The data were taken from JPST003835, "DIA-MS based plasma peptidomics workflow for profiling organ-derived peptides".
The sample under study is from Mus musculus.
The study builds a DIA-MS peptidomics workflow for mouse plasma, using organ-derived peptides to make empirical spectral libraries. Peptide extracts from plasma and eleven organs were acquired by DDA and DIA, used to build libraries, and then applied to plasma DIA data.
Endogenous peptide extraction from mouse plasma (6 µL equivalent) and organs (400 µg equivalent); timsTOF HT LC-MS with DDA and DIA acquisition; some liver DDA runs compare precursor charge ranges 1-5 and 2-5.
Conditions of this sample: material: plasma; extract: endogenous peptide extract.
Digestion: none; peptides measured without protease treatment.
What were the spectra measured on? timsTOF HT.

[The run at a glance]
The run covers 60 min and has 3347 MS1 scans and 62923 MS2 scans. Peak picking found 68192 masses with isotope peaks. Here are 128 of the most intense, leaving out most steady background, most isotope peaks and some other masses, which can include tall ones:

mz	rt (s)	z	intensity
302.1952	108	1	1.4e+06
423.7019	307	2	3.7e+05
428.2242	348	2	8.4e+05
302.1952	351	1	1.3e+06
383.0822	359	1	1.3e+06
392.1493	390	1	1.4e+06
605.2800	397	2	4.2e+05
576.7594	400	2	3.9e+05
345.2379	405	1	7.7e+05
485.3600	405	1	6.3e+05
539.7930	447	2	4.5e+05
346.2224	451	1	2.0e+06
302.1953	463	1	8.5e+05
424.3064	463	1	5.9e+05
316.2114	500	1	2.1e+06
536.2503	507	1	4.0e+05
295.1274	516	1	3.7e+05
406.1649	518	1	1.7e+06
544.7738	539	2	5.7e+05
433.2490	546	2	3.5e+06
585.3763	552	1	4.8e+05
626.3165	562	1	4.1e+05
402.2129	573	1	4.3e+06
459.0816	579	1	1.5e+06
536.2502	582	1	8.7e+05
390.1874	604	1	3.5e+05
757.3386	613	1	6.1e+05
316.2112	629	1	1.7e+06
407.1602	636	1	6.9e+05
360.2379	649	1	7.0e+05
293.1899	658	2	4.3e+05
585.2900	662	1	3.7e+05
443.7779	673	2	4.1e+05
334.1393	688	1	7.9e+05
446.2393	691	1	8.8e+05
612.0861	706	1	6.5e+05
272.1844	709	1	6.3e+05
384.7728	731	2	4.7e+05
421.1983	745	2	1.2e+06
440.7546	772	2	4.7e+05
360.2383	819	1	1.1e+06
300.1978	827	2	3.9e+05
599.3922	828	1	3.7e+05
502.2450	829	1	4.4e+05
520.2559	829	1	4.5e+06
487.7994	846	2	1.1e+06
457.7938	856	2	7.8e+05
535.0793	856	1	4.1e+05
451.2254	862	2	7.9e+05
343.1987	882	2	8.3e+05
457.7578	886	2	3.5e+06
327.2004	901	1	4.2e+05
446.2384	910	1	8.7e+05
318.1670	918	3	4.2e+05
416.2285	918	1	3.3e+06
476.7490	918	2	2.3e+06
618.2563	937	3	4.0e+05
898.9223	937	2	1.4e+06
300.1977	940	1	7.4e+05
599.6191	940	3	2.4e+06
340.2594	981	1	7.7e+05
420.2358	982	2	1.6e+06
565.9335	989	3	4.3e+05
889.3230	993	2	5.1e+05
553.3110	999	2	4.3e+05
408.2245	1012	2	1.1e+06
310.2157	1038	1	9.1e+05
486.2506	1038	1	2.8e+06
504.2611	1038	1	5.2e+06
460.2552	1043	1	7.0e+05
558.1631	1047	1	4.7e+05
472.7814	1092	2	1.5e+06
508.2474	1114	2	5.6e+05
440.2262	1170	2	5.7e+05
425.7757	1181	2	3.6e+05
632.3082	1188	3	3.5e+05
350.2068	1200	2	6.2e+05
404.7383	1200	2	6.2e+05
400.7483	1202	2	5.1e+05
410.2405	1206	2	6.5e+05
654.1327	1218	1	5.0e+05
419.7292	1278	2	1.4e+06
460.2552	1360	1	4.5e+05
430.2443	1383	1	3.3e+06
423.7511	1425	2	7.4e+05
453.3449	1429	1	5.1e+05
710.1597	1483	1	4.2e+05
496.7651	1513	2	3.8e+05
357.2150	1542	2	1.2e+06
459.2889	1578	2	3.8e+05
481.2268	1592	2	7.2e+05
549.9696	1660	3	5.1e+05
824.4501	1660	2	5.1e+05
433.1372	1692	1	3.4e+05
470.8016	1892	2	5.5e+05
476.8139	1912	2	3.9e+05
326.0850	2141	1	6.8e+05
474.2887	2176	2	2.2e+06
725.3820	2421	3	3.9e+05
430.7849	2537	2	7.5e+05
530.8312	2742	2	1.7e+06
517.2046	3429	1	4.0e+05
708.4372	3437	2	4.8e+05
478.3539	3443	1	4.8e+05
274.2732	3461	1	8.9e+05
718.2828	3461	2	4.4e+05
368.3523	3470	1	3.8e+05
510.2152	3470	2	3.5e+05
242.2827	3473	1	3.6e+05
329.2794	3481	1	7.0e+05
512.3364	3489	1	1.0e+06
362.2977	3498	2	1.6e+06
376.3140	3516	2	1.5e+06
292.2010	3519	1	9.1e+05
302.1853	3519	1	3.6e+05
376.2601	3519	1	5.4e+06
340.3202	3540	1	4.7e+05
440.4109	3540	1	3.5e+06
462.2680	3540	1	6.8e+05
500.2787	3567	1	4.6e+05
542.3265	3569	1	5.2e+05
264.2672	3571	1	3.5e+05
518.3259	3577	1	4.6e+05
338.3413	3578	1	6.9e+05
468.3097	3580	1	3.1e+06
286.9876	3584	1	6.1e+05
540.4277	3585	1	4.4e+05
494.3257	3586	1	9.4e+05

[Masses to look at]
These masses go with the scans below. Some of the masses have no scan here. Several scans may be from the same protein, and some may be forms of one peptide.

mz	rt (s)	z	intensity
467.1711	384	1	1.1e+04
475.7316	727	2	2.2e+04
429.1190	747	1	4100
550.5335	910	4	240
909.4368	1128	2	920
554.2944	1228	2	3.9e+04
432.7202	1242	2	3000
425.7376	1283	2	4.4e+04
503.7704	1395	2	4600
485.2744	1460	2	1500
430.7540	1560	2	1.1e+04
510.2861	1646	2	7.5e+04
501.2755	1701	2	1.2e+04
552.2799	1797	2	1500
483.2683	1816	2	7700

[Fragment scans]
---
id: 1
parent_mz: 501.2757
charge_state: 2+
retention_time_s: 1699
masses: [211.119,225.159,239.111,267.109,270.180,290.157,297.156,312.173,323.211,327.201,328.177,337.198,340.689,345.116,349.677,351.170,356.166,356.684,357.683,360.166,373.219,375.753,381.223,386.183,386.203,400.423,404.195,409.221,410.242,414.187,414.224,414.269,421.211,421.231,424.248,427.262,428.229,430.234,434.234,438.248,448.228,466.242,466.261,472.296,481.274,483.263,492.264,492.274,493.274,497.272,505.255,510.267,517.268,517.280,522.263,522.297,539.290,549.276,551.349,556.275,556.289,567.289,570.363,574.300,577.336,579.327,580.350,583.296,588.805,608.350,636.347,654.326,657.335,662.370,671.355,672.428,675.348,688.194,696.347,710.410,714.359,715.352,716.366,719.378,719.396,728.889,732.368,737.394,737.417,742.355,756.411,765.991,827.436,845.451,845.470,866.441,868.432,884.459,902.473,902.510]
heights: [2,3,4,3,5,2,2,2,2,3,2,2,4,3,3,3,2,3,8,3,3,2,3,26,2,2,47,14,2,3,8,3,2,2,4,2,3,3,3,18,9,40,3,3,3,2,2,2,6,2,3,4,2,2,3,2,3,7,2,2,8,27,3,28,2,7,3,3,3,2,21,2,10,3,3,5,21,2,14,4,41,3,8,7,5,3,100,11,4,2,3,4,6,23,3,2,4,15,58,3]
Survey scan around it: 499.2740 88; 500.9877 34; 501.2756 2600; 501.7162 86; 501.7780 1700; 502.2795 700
Interpreted peaks:
404.195: y3
517.280: y4
574.300: y5
675.348: y6
732.368: y7
845.451: y8
902.473: y9
270.180: b3
327.201: b4
386.183: y3-H2O
556.289: y5-H2O
657.335: y6-H2O
714.359: y7-H2O
357.683: y7-H2O++
827.436: y8-H2O
414.224: y8-H2O++
884.459: y9-H2O
410.242: b5-H2O
580.350: b7-H2O
492.274: parent-H2O++
409.221: TGLH internal
Candidate peptides:
#1 VGLGTGLHTF - very high

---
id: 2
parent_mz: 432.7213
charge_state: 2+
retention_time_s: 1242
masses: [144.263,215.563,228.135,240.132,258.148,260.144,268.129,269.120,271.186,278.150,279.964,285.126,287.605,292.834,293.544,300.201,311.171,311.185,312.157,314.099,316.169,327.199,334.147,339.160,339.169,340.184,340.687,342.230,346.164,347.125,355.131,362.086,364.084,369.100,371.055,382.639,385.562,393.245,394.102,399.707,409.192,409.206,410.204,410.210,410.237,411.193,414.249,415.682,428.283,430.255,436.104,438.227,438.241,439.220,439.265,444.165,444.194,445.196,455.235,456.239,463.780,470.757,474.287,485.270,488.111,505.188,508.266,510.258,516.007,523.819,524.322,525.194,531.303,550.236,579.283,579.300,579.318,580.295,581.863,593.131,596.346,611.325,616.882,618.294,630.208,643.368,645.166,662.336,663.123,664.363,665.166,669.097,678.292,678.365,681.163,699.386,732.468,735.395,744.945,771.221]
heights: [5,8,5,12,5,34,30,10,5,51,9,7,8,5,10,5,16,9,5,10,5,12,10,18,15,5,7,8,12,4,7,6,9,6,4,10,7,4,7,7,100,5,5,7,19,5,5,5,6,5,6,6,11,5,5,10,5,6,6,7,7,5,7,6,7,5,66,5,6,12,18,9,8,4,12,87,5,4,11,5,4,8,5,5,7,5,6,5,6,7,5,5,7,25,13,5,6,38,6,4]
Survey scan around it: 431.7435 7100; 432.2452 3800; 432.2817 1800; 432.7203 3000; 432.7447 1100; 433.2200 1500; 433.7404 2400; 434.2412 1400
Interpreted peaks:
278.150: y2
409.192: y3
508.266: y4
579.300: y5
678.365: y6
735.395: y7
456.239: b5
260.144: y2-H2O
268.129: b3-H2O
339.169: b4-H2O
438.241: b5-H2O
258.148: a3
228.135: GVA internal
327.199: GVAV internal
Candidate peptides:
#1 EGVAVMKM - very high

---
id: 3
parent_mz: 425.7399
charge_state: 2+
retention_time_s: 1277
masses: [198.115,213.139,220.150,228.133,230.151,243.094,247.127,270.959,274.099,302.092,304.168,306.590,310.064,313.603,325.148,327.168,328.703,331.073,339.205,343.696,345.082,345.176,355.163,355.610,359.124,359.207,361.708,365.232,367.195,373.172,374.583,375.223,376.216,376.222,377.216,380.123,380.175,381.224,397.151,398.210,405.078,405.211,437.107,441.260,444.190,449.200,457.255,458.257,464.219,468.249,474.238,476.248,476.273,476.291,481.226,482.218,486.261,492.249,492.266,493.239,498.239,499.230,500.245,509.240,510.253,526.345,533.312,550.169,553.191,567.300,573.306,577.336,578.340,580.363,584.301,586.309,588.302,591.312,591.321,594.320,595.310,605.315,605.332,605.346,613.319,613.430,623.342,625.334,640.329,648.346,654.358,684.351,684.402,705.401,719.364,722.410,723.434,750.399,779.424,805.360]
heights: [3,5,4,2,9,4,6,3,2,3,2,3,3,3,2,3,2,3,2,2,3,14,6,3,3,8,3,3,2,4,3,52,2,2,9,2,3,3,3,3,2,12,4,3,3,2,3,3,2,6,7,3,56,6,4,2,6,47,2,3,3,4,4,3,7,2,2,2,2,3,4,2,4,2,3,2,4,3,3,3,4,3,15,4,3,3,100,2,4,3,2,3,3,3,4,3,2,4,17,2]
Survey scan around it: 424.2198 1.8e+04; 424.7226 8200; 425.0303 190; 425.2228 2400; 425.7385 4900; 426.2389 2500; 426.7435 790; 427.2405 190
Interpreted peaks:
247.127: y2
375.223: y3
476.273: y4
623.342: y5
722.410: y6
361.708: y6++
779.424: y7
228.133: b3
476.248: b5
719.364: b7
458.257: y4-H2O
605.332: y5-H2O
230.151: TK internal
327.168: TKD-H2O internal
345.176: TKD internal
359.207: FTK-H2O internal
377.216: FTK internal
405.211: GVFT internal
Candidate peptides:
#1 AGVFTKDL - very high

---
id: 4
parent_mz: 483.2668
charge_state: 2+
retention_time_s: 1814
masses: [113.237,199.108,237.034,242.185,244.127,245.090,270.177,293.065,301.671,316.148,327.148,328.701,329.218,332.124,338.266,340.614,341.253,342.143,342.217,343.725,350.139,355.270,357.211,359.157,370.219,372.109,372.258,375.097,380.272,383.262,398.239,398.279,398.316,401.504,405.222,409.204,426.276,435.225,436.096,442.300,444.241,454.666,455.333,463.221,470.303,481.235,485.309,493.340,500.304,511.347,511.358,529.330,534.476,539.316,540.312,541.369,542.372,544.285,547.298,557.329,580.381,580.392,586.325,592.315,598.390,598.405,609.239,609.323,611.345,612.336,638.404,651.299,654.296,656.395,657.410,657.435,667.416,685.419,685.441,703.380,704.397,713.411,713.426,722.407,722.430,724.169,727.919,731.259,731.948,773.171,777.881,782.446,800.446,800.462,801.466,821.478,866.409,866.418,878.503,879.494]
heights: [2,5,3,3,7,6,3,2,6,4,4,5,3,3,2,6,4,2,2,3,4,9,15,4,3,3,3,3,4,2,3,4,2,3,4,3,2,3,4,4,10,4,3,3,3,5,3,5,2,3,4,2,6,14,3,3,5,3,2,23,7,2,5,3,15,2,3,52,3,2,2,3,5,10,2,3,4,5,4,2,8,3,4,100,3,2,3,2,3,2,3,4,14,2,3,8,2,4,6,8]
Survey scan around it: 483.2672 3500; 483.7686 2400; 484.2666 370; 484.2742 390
Interpreted peaks:
481.235: y4
609.323: y5
722.407: y6
821.478: y7
878.503: y8
244.127: b3
357.211: b4
485.309: b5
598.390: b6
685.419: b7
800.446: b8
350.139: y3-H2O
463.221: y4-H2O
704.397: y6-H2O
580.381: b6-H2O
667.416: b7-H2O
782.446: b8-H2O
329.218: a4
242.185: LK internal
316.148: ISD internal
341.253: VLK internal
355.270: LKI internal
398.279: GVLK internal
442.300: LKIS internal
Candidate peptides:
#1 SGVLKISDF - very high

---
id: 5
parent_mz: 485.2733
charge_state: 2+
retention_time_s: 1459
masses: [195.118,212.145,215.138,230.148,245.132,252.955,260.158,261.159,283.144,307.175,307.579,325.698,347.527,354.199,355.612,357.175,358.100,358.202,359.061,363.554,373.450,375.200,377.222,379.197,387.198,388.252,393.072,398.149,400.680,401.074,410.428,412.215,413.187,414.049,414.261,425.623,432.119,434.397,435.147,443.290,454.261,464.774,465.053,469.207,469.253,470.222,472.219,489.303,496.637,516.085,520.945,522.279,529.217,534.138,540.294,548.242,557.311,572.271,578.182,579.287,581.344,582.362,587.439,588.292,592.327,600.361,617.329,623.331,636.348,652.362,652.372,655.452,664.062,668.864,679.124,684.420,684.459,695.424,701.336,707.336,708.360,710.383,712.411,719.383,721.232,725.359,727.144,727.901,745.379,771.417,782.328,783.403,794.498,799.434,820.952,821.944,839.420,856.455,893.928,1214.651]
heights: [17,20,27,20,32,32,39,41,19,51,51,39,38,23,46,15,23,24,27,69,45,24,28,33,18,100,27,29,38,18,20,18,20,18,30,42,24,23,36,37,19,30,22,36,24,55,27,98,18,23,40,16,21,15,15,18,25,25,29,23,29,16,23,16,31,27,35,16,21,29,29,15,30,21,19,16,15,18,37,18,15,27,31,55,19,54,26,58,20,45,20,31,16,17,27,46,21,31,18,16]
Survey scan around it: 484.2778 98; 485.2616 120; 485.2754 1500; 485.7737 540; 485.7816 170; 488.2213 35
Interpreted peaks:
260.158: y2
388.252: y3
489.303: y4
652.362: y5
799.434: y6
856.455: y7
710.383: b6
839.420: y7-NH3
Candidate peptides:
#1 IGFYTKQI - high

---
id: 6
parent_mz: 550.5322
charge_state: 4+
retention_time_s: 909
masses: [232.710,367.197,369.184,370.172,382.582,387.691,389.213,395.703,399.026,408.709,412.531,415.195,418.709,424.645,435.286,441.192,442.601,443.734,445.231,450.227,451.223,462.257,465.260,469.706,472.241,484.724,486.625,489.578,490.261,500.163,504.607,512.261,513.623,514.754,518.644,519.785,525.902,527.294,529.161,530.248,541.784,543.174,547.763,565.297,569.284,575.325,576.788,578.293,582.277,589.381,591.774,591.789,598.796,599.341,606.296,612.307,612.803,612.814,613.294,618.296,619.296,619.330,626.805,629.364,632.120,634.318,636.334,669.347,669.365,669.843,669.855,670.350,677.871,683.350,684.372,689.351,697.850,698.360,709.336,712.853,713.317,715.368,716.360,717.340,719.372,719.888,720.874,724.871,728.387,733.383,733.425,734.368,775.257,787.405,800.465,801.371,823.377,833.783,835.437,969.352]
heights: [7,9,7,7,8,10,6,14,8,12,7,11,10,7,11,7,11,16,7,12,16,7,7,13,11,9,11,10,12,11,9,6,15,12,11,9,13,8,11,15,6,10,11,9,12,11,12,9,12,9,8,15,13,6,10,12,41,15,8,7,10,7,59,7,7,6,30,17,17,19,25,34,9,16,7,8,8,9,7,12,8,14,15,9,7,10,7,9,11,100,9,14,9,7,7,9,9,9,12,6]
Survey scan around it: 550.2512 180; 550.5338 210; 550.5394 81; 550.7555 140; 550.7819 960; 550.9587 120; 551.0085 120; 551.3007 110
Interpreted peaks:
450.227: y4
636.334: y6
733.383: y7
367.197: y7++
512.261: b10++
547.763: b11++
626.805: b13++
683.350: b14++
489.578: b15+++
619.296: y6-NH3
715.368: y7-H2O
716.360: y7-NH3
408.709: y8-H2O++
465.260: y9-H2O++
670.350: b7-H2O
582.277: b12-H2O++
618.296: b13-NH3++
724.871: b15-H2O++
527.294: PSVSR internal
Candidate peptides:
#1 RSGGSRSFSTASAITPSVSRTS - high

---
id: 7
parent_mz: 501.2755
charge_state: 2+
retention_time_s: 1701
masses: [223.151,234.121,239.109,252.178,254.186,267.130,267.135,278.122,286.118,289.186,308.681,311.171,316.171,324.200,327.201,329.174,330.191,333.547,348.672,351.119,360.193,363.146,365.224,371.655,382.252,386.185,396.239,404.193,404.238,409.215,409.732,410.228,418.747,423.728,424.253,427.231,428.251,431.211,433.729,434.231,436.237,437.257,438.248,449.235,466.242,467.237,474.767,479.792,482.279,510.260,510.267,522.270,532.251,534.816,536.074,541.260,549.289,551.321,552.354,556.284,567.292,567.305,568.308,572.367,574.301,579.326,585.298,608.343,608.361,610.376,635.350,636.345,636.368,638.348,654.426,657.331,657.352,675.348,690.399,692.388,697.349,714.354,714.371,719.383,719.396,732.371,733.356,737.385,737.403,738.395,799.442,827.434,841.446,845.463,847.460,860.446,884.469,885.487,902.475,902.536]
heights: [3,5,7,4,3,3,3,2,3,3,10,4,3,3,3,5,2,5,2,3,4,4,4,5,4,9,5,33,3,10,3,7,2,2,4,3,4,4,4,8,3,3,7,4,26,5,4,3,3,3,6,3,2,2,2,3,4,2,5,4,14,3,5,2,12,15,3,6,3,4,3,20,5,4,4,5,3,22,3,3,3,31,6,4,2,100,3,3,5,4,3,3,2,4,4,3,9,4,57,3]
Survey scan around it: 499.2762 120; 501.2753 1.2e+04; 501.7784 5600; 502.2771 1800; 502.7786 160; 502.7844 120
Same precursor as scan 1 and at about the same time. Recurring here: that scan's b4, y3, y5, y6, y7 and y9.
Interpreted peaks:
267.135: y2
404.193: y3
574.301: y5
675.348: y6
732.371: y7
902.475: y9
327.201: b4
428.251: b5
386.185: y3-H2O
556.284: y5-H2O
657.331: y6-H2O
329.174: y6-H2O++
714.354: y7-H2O
884.469: y9-H2O
409.732: b9-H2O++
Candidate peptides:
#1 VGLGTGLHTF - very high

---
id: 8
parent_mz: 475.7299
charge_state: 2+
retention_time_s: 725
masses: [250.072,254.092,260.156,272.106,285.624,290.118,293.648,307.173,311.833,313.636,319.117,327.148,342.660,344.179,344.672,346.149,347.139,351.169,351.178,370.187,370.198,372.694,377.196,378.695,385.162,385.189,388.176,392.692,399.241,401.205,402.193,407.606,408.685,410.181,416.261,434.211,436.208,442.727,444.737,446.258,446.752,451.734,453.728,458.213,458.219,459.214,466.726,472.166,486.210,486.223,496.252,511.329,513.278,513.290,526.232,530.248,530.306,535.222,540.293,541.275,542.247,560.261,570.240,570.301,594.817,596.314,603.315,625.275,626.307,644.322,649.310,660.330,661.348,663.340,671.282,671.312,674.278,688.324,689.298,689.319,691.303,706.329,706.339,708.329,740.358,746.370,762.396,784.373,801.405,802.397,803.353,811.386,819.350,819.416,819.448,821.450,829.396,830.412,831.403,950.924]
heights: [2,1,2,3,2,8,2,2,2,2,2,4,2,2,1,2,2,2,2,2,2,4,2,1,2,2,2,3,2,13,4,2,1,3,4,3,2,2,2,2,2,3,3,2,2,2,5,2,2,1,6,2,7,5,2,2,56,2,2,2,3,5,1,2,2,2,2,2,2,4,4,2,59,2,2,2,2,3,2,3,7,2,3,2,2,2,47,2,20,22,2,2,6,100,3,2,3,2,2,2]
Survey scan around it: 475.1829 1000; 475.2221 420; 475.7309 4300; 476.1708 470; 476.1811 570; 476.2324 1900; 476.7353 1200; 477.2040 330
Interpreted peaks:
260.156: y2
416.261: y3
530.306: y4
661.348: y5
762.396: y6
819.416: y7
290.118: b3
691.303: b6
346.149: b6++
819.350: b7
410.181: b7++
399.241: y3-NH3
513.278: y4-NH3
644.322: y5-NH3
372.694: y6-H2O++
801.405: y7-H2O
802.397: y7-NH3
401.205: y7-H2O++
272.106: b3-H2O
674.278: b6-NH3
466.726: parent-H2O++
347.139: TMN internal
402.193: MNR internal
530.248: MNRQ internal
Candidate peptides:
#1 MGTMNRQL - very high

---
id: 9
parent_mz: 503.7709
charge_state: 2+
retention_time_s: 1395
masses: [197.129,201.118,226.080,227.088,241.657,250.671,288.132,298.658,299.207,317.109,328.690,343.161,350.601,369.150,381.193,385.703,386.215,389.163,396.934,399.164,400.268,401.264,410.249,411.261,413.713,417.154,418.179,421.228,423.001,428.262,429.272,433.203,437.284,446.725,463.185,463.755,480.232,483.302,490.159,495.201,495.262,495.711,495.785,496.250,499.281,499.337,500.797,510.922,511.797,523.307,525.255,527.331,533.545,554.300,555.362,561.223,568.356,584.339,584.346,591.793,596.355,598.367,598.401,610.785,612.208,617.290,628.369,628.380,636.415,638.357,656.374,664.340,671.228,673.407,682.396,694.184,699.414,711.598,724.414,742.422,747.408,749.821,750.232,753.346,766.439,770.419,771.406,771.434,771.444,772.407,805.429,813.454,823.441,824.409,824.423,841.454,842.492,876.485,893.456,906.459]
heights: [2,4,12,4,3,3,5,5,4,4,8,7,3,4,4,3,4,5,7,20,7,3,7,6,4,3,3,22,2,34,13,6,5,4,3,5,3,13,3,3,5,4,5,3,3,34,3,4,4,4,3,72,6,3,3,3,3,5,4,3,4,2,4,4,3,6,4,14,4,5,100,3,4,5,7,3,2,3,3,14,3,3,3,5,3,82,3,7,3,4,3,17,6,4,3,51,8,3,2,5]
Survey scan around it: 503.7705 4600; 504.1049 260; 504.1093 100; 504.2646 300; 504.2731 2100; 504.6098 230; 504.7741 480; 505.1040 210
Interpreted peaks:
428.262: b4
527.331: b5
656.374: b6
328.690: b6++
770.419: b7
841.454: b8
421.228: b8++
463.185: y4-NH3
410.249: b4-H2O
638.357: b6-H2O
823.441: b8-H2O
824.423: b8-NH3
400.268: a4
499.337: a5
628.380: a6
742.422: a7
813.454: a8
495.262: parent-NH3++
343.161: VEN internal
Candidate peptides:
#1 RGITVENAF - very high

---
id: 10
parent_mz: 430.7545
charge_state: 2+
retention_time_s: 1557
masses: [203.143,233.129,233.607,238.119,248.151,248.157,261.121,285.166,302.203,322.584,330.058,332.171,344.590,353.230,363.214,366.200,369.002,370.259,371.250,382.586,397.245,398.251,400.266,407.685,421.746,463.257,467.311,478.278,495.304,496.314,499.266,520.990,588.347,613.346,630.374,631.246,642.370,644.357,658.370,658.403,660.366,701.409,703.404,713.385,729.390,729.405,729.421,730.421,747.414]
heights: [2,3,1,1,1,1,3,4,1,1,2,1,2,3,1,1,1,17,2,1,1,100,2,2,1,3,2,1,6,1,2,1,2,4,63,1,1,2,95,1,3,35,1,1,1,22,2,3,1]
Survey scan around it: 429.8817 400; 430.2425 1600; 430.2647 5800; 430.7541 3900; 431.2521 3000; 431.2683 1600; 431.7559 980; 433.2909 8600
Interpreted peaks:
203.143: y2
366.200: y3
463.257: y4
285.166: b3
398.251: b4
495.304: b5
248.157: b5++
658.370: b6
729.405: b7
478.278: b5-NH3
370.259: a4
467.311: a5
630.374: a6
701.409: a7
421.746: parent-H2O++
Candidate peptides:
#1 RGAIPYAL - very high

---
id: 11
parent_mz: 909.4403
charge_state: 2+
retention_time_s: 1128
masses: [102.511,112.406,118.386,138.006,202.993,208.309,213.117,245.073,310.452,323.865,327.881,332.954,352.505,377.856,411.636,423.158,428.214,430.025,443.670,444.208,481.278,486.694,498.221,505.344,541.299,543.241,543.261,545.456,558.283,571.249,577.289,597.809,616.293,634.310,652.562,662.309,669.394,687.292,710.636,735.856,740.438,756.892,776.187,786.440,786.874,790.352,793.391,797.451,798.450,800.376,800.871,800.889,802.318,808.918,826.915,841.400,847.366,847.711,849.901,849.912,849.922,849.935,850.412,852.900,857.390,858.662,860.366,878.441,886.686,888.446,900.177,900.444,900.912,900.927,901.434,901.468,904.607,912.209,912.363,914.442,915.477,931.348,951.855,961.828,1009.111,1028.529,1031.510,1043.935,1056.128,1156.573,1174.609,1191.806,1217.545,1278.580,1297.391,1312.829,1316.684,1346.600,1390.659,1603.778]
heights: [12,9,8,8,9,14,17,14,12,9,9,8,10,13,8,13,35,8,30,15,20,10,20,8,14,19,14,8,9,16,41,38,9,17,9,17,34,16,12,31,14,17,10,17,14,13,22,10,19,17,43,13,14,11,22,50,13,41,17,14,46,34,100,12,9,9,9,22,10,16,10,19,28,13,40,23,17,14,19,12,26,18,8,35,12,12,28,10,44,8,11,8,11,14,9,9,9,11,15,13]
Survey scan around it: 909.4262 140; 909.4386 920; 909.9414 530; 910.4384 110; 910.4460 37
Interpreted peaks:
662.309: y6
790.352: y7
1390.659: y12
852.900: y15++
428.214: b4
541.299: b5
669.394: b6
797.451: b7
900.444: b8
1028.529: b9
1156.573: b10
735.856: b13++
800.376: b14++
849.912: b15++
634.310: b11-NH3++
841.400: b15-NH3++
900.927: parent-NH3++
Candidate peptides:
#1 (ac)-AGKELKQCQQQADEVT - very high

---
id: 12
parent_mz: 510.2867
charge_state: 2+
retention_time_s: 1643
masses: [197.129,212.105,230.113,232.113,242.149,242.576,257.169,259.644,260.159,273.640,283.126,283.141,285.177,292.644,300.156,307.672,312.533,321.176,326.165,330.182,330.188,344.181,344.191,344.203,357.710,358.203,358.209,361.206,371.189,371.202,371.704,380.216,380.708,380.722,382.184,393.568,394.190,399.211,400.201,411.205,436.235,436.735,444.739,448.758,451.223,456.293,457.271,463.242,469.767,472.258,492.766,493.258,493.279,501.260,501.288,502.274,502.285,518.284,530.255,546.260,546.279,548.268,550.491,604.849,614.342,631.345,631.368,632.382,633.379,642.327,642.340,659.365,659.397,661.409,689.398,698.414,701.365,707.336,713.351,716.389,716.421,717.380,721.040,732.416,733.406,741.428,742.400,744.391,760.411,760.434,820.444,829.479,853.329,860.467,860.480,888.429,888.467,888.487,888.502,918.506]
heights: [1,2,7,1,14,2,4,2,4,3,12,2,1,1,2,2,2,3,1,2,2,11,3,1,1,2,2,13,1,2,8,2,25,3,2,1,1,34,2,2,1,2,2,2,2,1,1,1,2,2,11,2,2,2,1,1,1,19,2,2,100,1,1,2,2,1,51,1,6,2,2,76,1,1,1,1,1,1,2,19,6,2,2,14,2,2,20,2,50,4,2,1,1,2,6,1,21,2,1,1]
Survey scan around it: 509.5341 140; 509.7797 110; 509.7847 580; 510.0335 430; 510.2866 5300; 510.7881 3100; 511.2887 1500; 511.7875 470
Interpreted peaks:
260.159: y2
361.206: y3
399.211: b4
546.279: b5
273.640: b5++
659.365: b6
330.182: b6++
760.411: b7
380.708: b7++
888.467: b8
444.739: b8++
242.149: y2-H2O
344.181: y3-NH3
457.271: y4-NH3
717.380: y6-H2O
382.184: b4-NH3
642.340: b6-NH3
321.176: b6-H2O++
742.400: b7-H2O
371.704: b7-H2O++
257.169: a3
518.284: a5
631.368: a6
732.416: a7
860.467: a8
501.288: parent-H2O++
230.113: TQ internal
Candidate peptides:
#1 RGANFITQI - very high

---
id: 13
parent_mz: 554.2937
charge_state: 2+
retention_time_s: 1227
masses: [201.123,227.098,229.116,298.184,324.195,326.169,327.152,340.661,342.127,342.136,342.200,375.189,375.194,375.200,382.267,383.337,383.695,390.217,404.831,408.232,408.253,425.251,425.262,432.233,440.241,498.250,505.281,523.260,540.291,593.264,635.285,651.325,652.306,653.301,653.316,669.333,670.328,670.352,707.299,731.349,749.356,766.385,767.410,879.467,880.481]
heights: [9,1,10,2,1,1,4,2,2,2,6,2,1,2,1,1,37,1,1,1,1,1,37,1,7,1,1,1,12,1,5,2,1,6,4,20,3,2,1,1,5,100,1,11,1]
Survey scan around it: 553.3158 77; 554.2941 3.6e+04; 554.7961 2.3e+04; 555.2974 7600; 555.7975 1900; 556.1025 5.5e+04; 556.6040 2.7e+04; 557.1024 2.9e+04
Interpreted peaks:
425.262: y3
540.291: y4
669.333: y5
766.385: y6
383.695: y6++
879.467: y7
440.241: y7++
229.116: b2
342.200: b3
408.232: y3-NH3
523.260: y4-NH3
651.325: y5-H2O
652.306: y5-NH3
326.169: y5-H2O++
749.356: y6-NH3
375.189: y6-NH3++
324.195: b3-H2O
201.123: a2
342.127: PED internal
Candidate peptides:
#1 DIIPEDHRL - very high

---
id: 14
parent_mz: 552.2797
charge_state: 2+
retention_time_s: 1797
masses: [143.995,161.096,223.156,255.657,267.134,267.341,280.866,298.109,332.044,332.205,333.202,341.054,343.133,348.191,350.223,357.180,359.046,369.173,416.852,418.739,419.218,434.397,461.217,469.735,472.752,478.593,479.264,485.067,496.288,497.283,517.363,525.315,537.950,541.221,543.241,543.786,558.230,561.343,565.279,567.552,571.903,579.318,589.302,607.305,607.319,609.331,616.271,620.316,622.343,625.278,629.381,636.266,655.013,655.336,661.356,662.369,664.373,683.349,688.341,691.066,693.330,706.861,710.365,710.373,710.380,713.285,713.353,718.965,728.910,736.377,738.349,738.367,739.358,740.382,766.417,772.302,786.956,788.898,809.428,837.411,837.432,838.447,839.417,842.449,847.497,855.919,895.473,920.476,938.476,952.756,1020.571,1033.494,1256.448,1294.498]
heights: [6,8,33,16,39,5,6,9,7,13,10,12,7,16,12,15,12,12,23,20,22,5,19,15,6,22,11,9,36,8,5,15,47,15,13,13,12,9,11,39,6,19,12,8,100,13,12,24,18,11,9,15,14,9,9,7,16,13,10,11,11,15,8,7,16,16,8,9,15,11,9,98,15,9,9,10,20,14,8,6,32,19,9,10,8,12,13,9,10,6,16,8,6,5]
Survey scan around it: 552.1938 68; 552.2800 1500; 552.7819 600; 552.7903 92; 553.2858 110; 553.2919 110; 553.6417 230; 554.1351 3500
Interpreted peaks:
267.134: y2
350.223: b3
479.264: b4
607.319: b5
738.367: b6
837.432: b7
419.218: b7++
938.476: b8
469.735: b8++
348.191: y3-H2O
332.205: b3-H2O
589.302: b5-H2O
920.476: b8-H2O
223.156: a2
710.365: a6
Candidate peptides:
#1 HIVEQMVTF - very high

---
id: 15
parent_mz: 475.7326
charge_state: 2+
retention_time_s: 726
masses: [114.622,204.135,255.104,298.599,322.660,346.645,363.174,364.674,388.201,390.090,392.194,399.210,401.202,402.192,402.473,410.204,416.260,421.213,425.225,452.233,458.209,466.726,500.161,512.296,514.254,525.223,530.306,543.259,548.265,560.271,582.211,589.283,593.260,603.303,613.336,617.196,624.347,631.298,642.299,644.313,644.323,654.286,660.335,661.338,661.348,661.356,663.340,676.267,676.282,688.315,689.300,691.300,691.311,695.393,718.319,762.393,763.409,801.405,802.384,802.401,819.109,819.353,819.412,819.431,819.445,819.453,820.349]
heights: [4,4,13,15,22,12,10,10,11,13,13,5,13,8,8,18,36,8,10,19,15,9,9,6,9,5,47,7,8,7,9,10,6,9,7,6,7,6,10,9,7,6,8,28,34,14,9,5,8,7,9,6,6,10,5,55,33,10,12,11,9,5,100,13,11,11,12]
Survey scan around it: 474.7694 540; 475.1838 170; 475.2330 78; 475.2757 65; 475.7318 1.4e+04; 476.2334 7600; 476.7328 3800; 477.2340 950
The same precursor as scan 8 and at about the same time. The peaks in common include that scan's b6, b7, y3, y4, y5, y6 and y7.
Interpreted peaks:
416.260: y3
530.306: y4
661.348: y5
762.393: y6
819.412: y7
410.204: y7++
691.300: b6
819.353: b7
512.296: y4-H2O
644.323: y5-NH3
322.660: y5-NH3++
801.405: y7-H2O
802.384: y7-NH3
401.202: y7-H2O++
466.726: parent-H2O++
399.210: NRQ internal
402.192: MNR internal
Candidate peptides:
#1 MGTMNRQL - very high

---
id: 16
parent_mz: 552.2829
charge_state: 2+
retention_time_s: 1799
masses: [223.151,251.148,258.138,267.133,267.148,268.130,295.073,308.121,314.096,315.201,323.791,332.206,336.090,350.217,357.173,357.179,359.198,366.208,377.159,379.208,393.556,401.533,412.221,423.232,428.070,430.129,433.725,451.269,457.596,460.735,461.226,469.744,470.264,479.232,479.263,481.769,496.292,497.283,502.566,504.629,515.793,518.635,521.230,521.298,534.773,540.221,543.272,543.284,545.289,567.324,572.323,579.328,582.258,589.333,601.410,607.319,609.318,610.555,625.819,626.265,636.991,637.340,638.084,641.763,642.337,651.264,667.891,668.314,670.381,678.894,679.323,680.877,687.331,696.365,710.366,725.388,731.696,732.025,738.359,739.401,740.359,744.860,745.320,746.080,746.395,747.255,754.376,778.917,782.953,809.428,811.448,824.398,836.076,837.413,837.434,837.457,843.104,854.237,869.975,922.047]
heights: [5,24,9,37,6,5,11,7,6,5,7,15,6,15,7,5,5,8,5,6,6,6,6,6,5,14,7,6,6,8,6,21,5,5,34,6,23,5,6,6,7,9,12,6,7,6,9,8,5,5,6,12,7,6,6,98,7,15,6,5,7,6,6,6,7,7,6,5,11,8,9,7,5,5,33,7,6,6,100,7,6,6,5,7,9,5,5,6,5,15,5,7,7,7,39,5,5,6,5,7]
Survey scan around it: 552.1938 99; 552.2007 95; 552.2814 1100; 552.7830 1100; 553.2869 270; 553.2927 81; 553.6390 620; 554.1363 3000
Same precursor as scan 14 and at about the same time. Recurring here: scan 14's b3, b4, b5, b6, b7, b8++ and y2.
Interpreted peaks:
267.133: y2
366.208: y3
251.148: b2
350.217: b3
479.263: b4
607.319: b5
738.359: b6
837.434: b7
469.744: b8++
479.232: y4-H2O
332.206: b3-H2O
460.735: b8-H2O++
461.226: b8-NH3++
451.269: a4
579.328: a5
710.366: a6
809.428: a7
543.272: parent-H2O++
357.179: VEQ internal
Candidate peptides:
#1 HIVEQMVTF - very high

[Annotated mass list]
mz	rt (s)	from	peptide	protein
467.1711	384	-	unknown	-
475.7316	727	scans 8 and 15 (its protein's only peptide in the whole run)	MGTMNRQL	Chmp2a (rests on one peptide)
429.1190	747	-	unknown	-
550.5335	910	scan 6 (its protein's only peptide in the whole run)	RSGGSRSFSTASAITPSVSRTS	KRT5 of Homo sapiens (or a close relative), a contaminant (rests on one peptide)
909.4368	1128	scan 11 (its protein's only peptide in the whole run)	(ac)-AGKELKQCQQQADEVT	Vamp5 (rests on one peptide)
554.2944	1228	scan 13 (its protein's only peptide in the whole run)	DIIPEDHRL	Txnip (rests on one peptide)
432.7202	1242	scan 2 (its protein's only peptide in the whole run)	EGVAVMKM	Iqgap2 (rests on one peptide)
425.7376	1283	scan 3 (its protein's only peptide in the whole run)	AGVFTKDL	Aldh1a7 (rests on one peptide)
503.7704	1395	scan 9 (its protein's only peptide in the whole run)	RGITVENAF	Rcbtb1 (rests on one peptide)
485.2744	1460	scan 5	IGFYTKQI	Map3k5
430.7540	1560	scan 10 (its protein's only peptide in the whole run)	RGAIPYAL	Slc9a8 (rests on one peptide)
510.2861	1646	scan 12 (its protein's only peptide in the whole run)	RGANFITQI	Dpm1 (rests on one peptide)
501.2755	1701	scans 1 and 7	VGLGTGLHTF	Vmp1
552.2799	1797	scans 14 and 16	HIVEQMVTF	Vmp1
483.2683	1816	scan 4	SGVLKISDF	Map3k5

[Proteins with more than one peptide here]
- Scans 1, 7, 14 and 16: 2 peptides of Vacuole membrane protein 1 (Vmp1, Q99KU0). These scans cover residues 125-134 and 315-323 of its 406 residues.
- Scans 4 and 5: 2 peptides of Mitogen-activated protein kinase kinase kinase 5 (Map3k5, O35099). These scans cover residues 787-794 and 822-830 of its 1380 residues.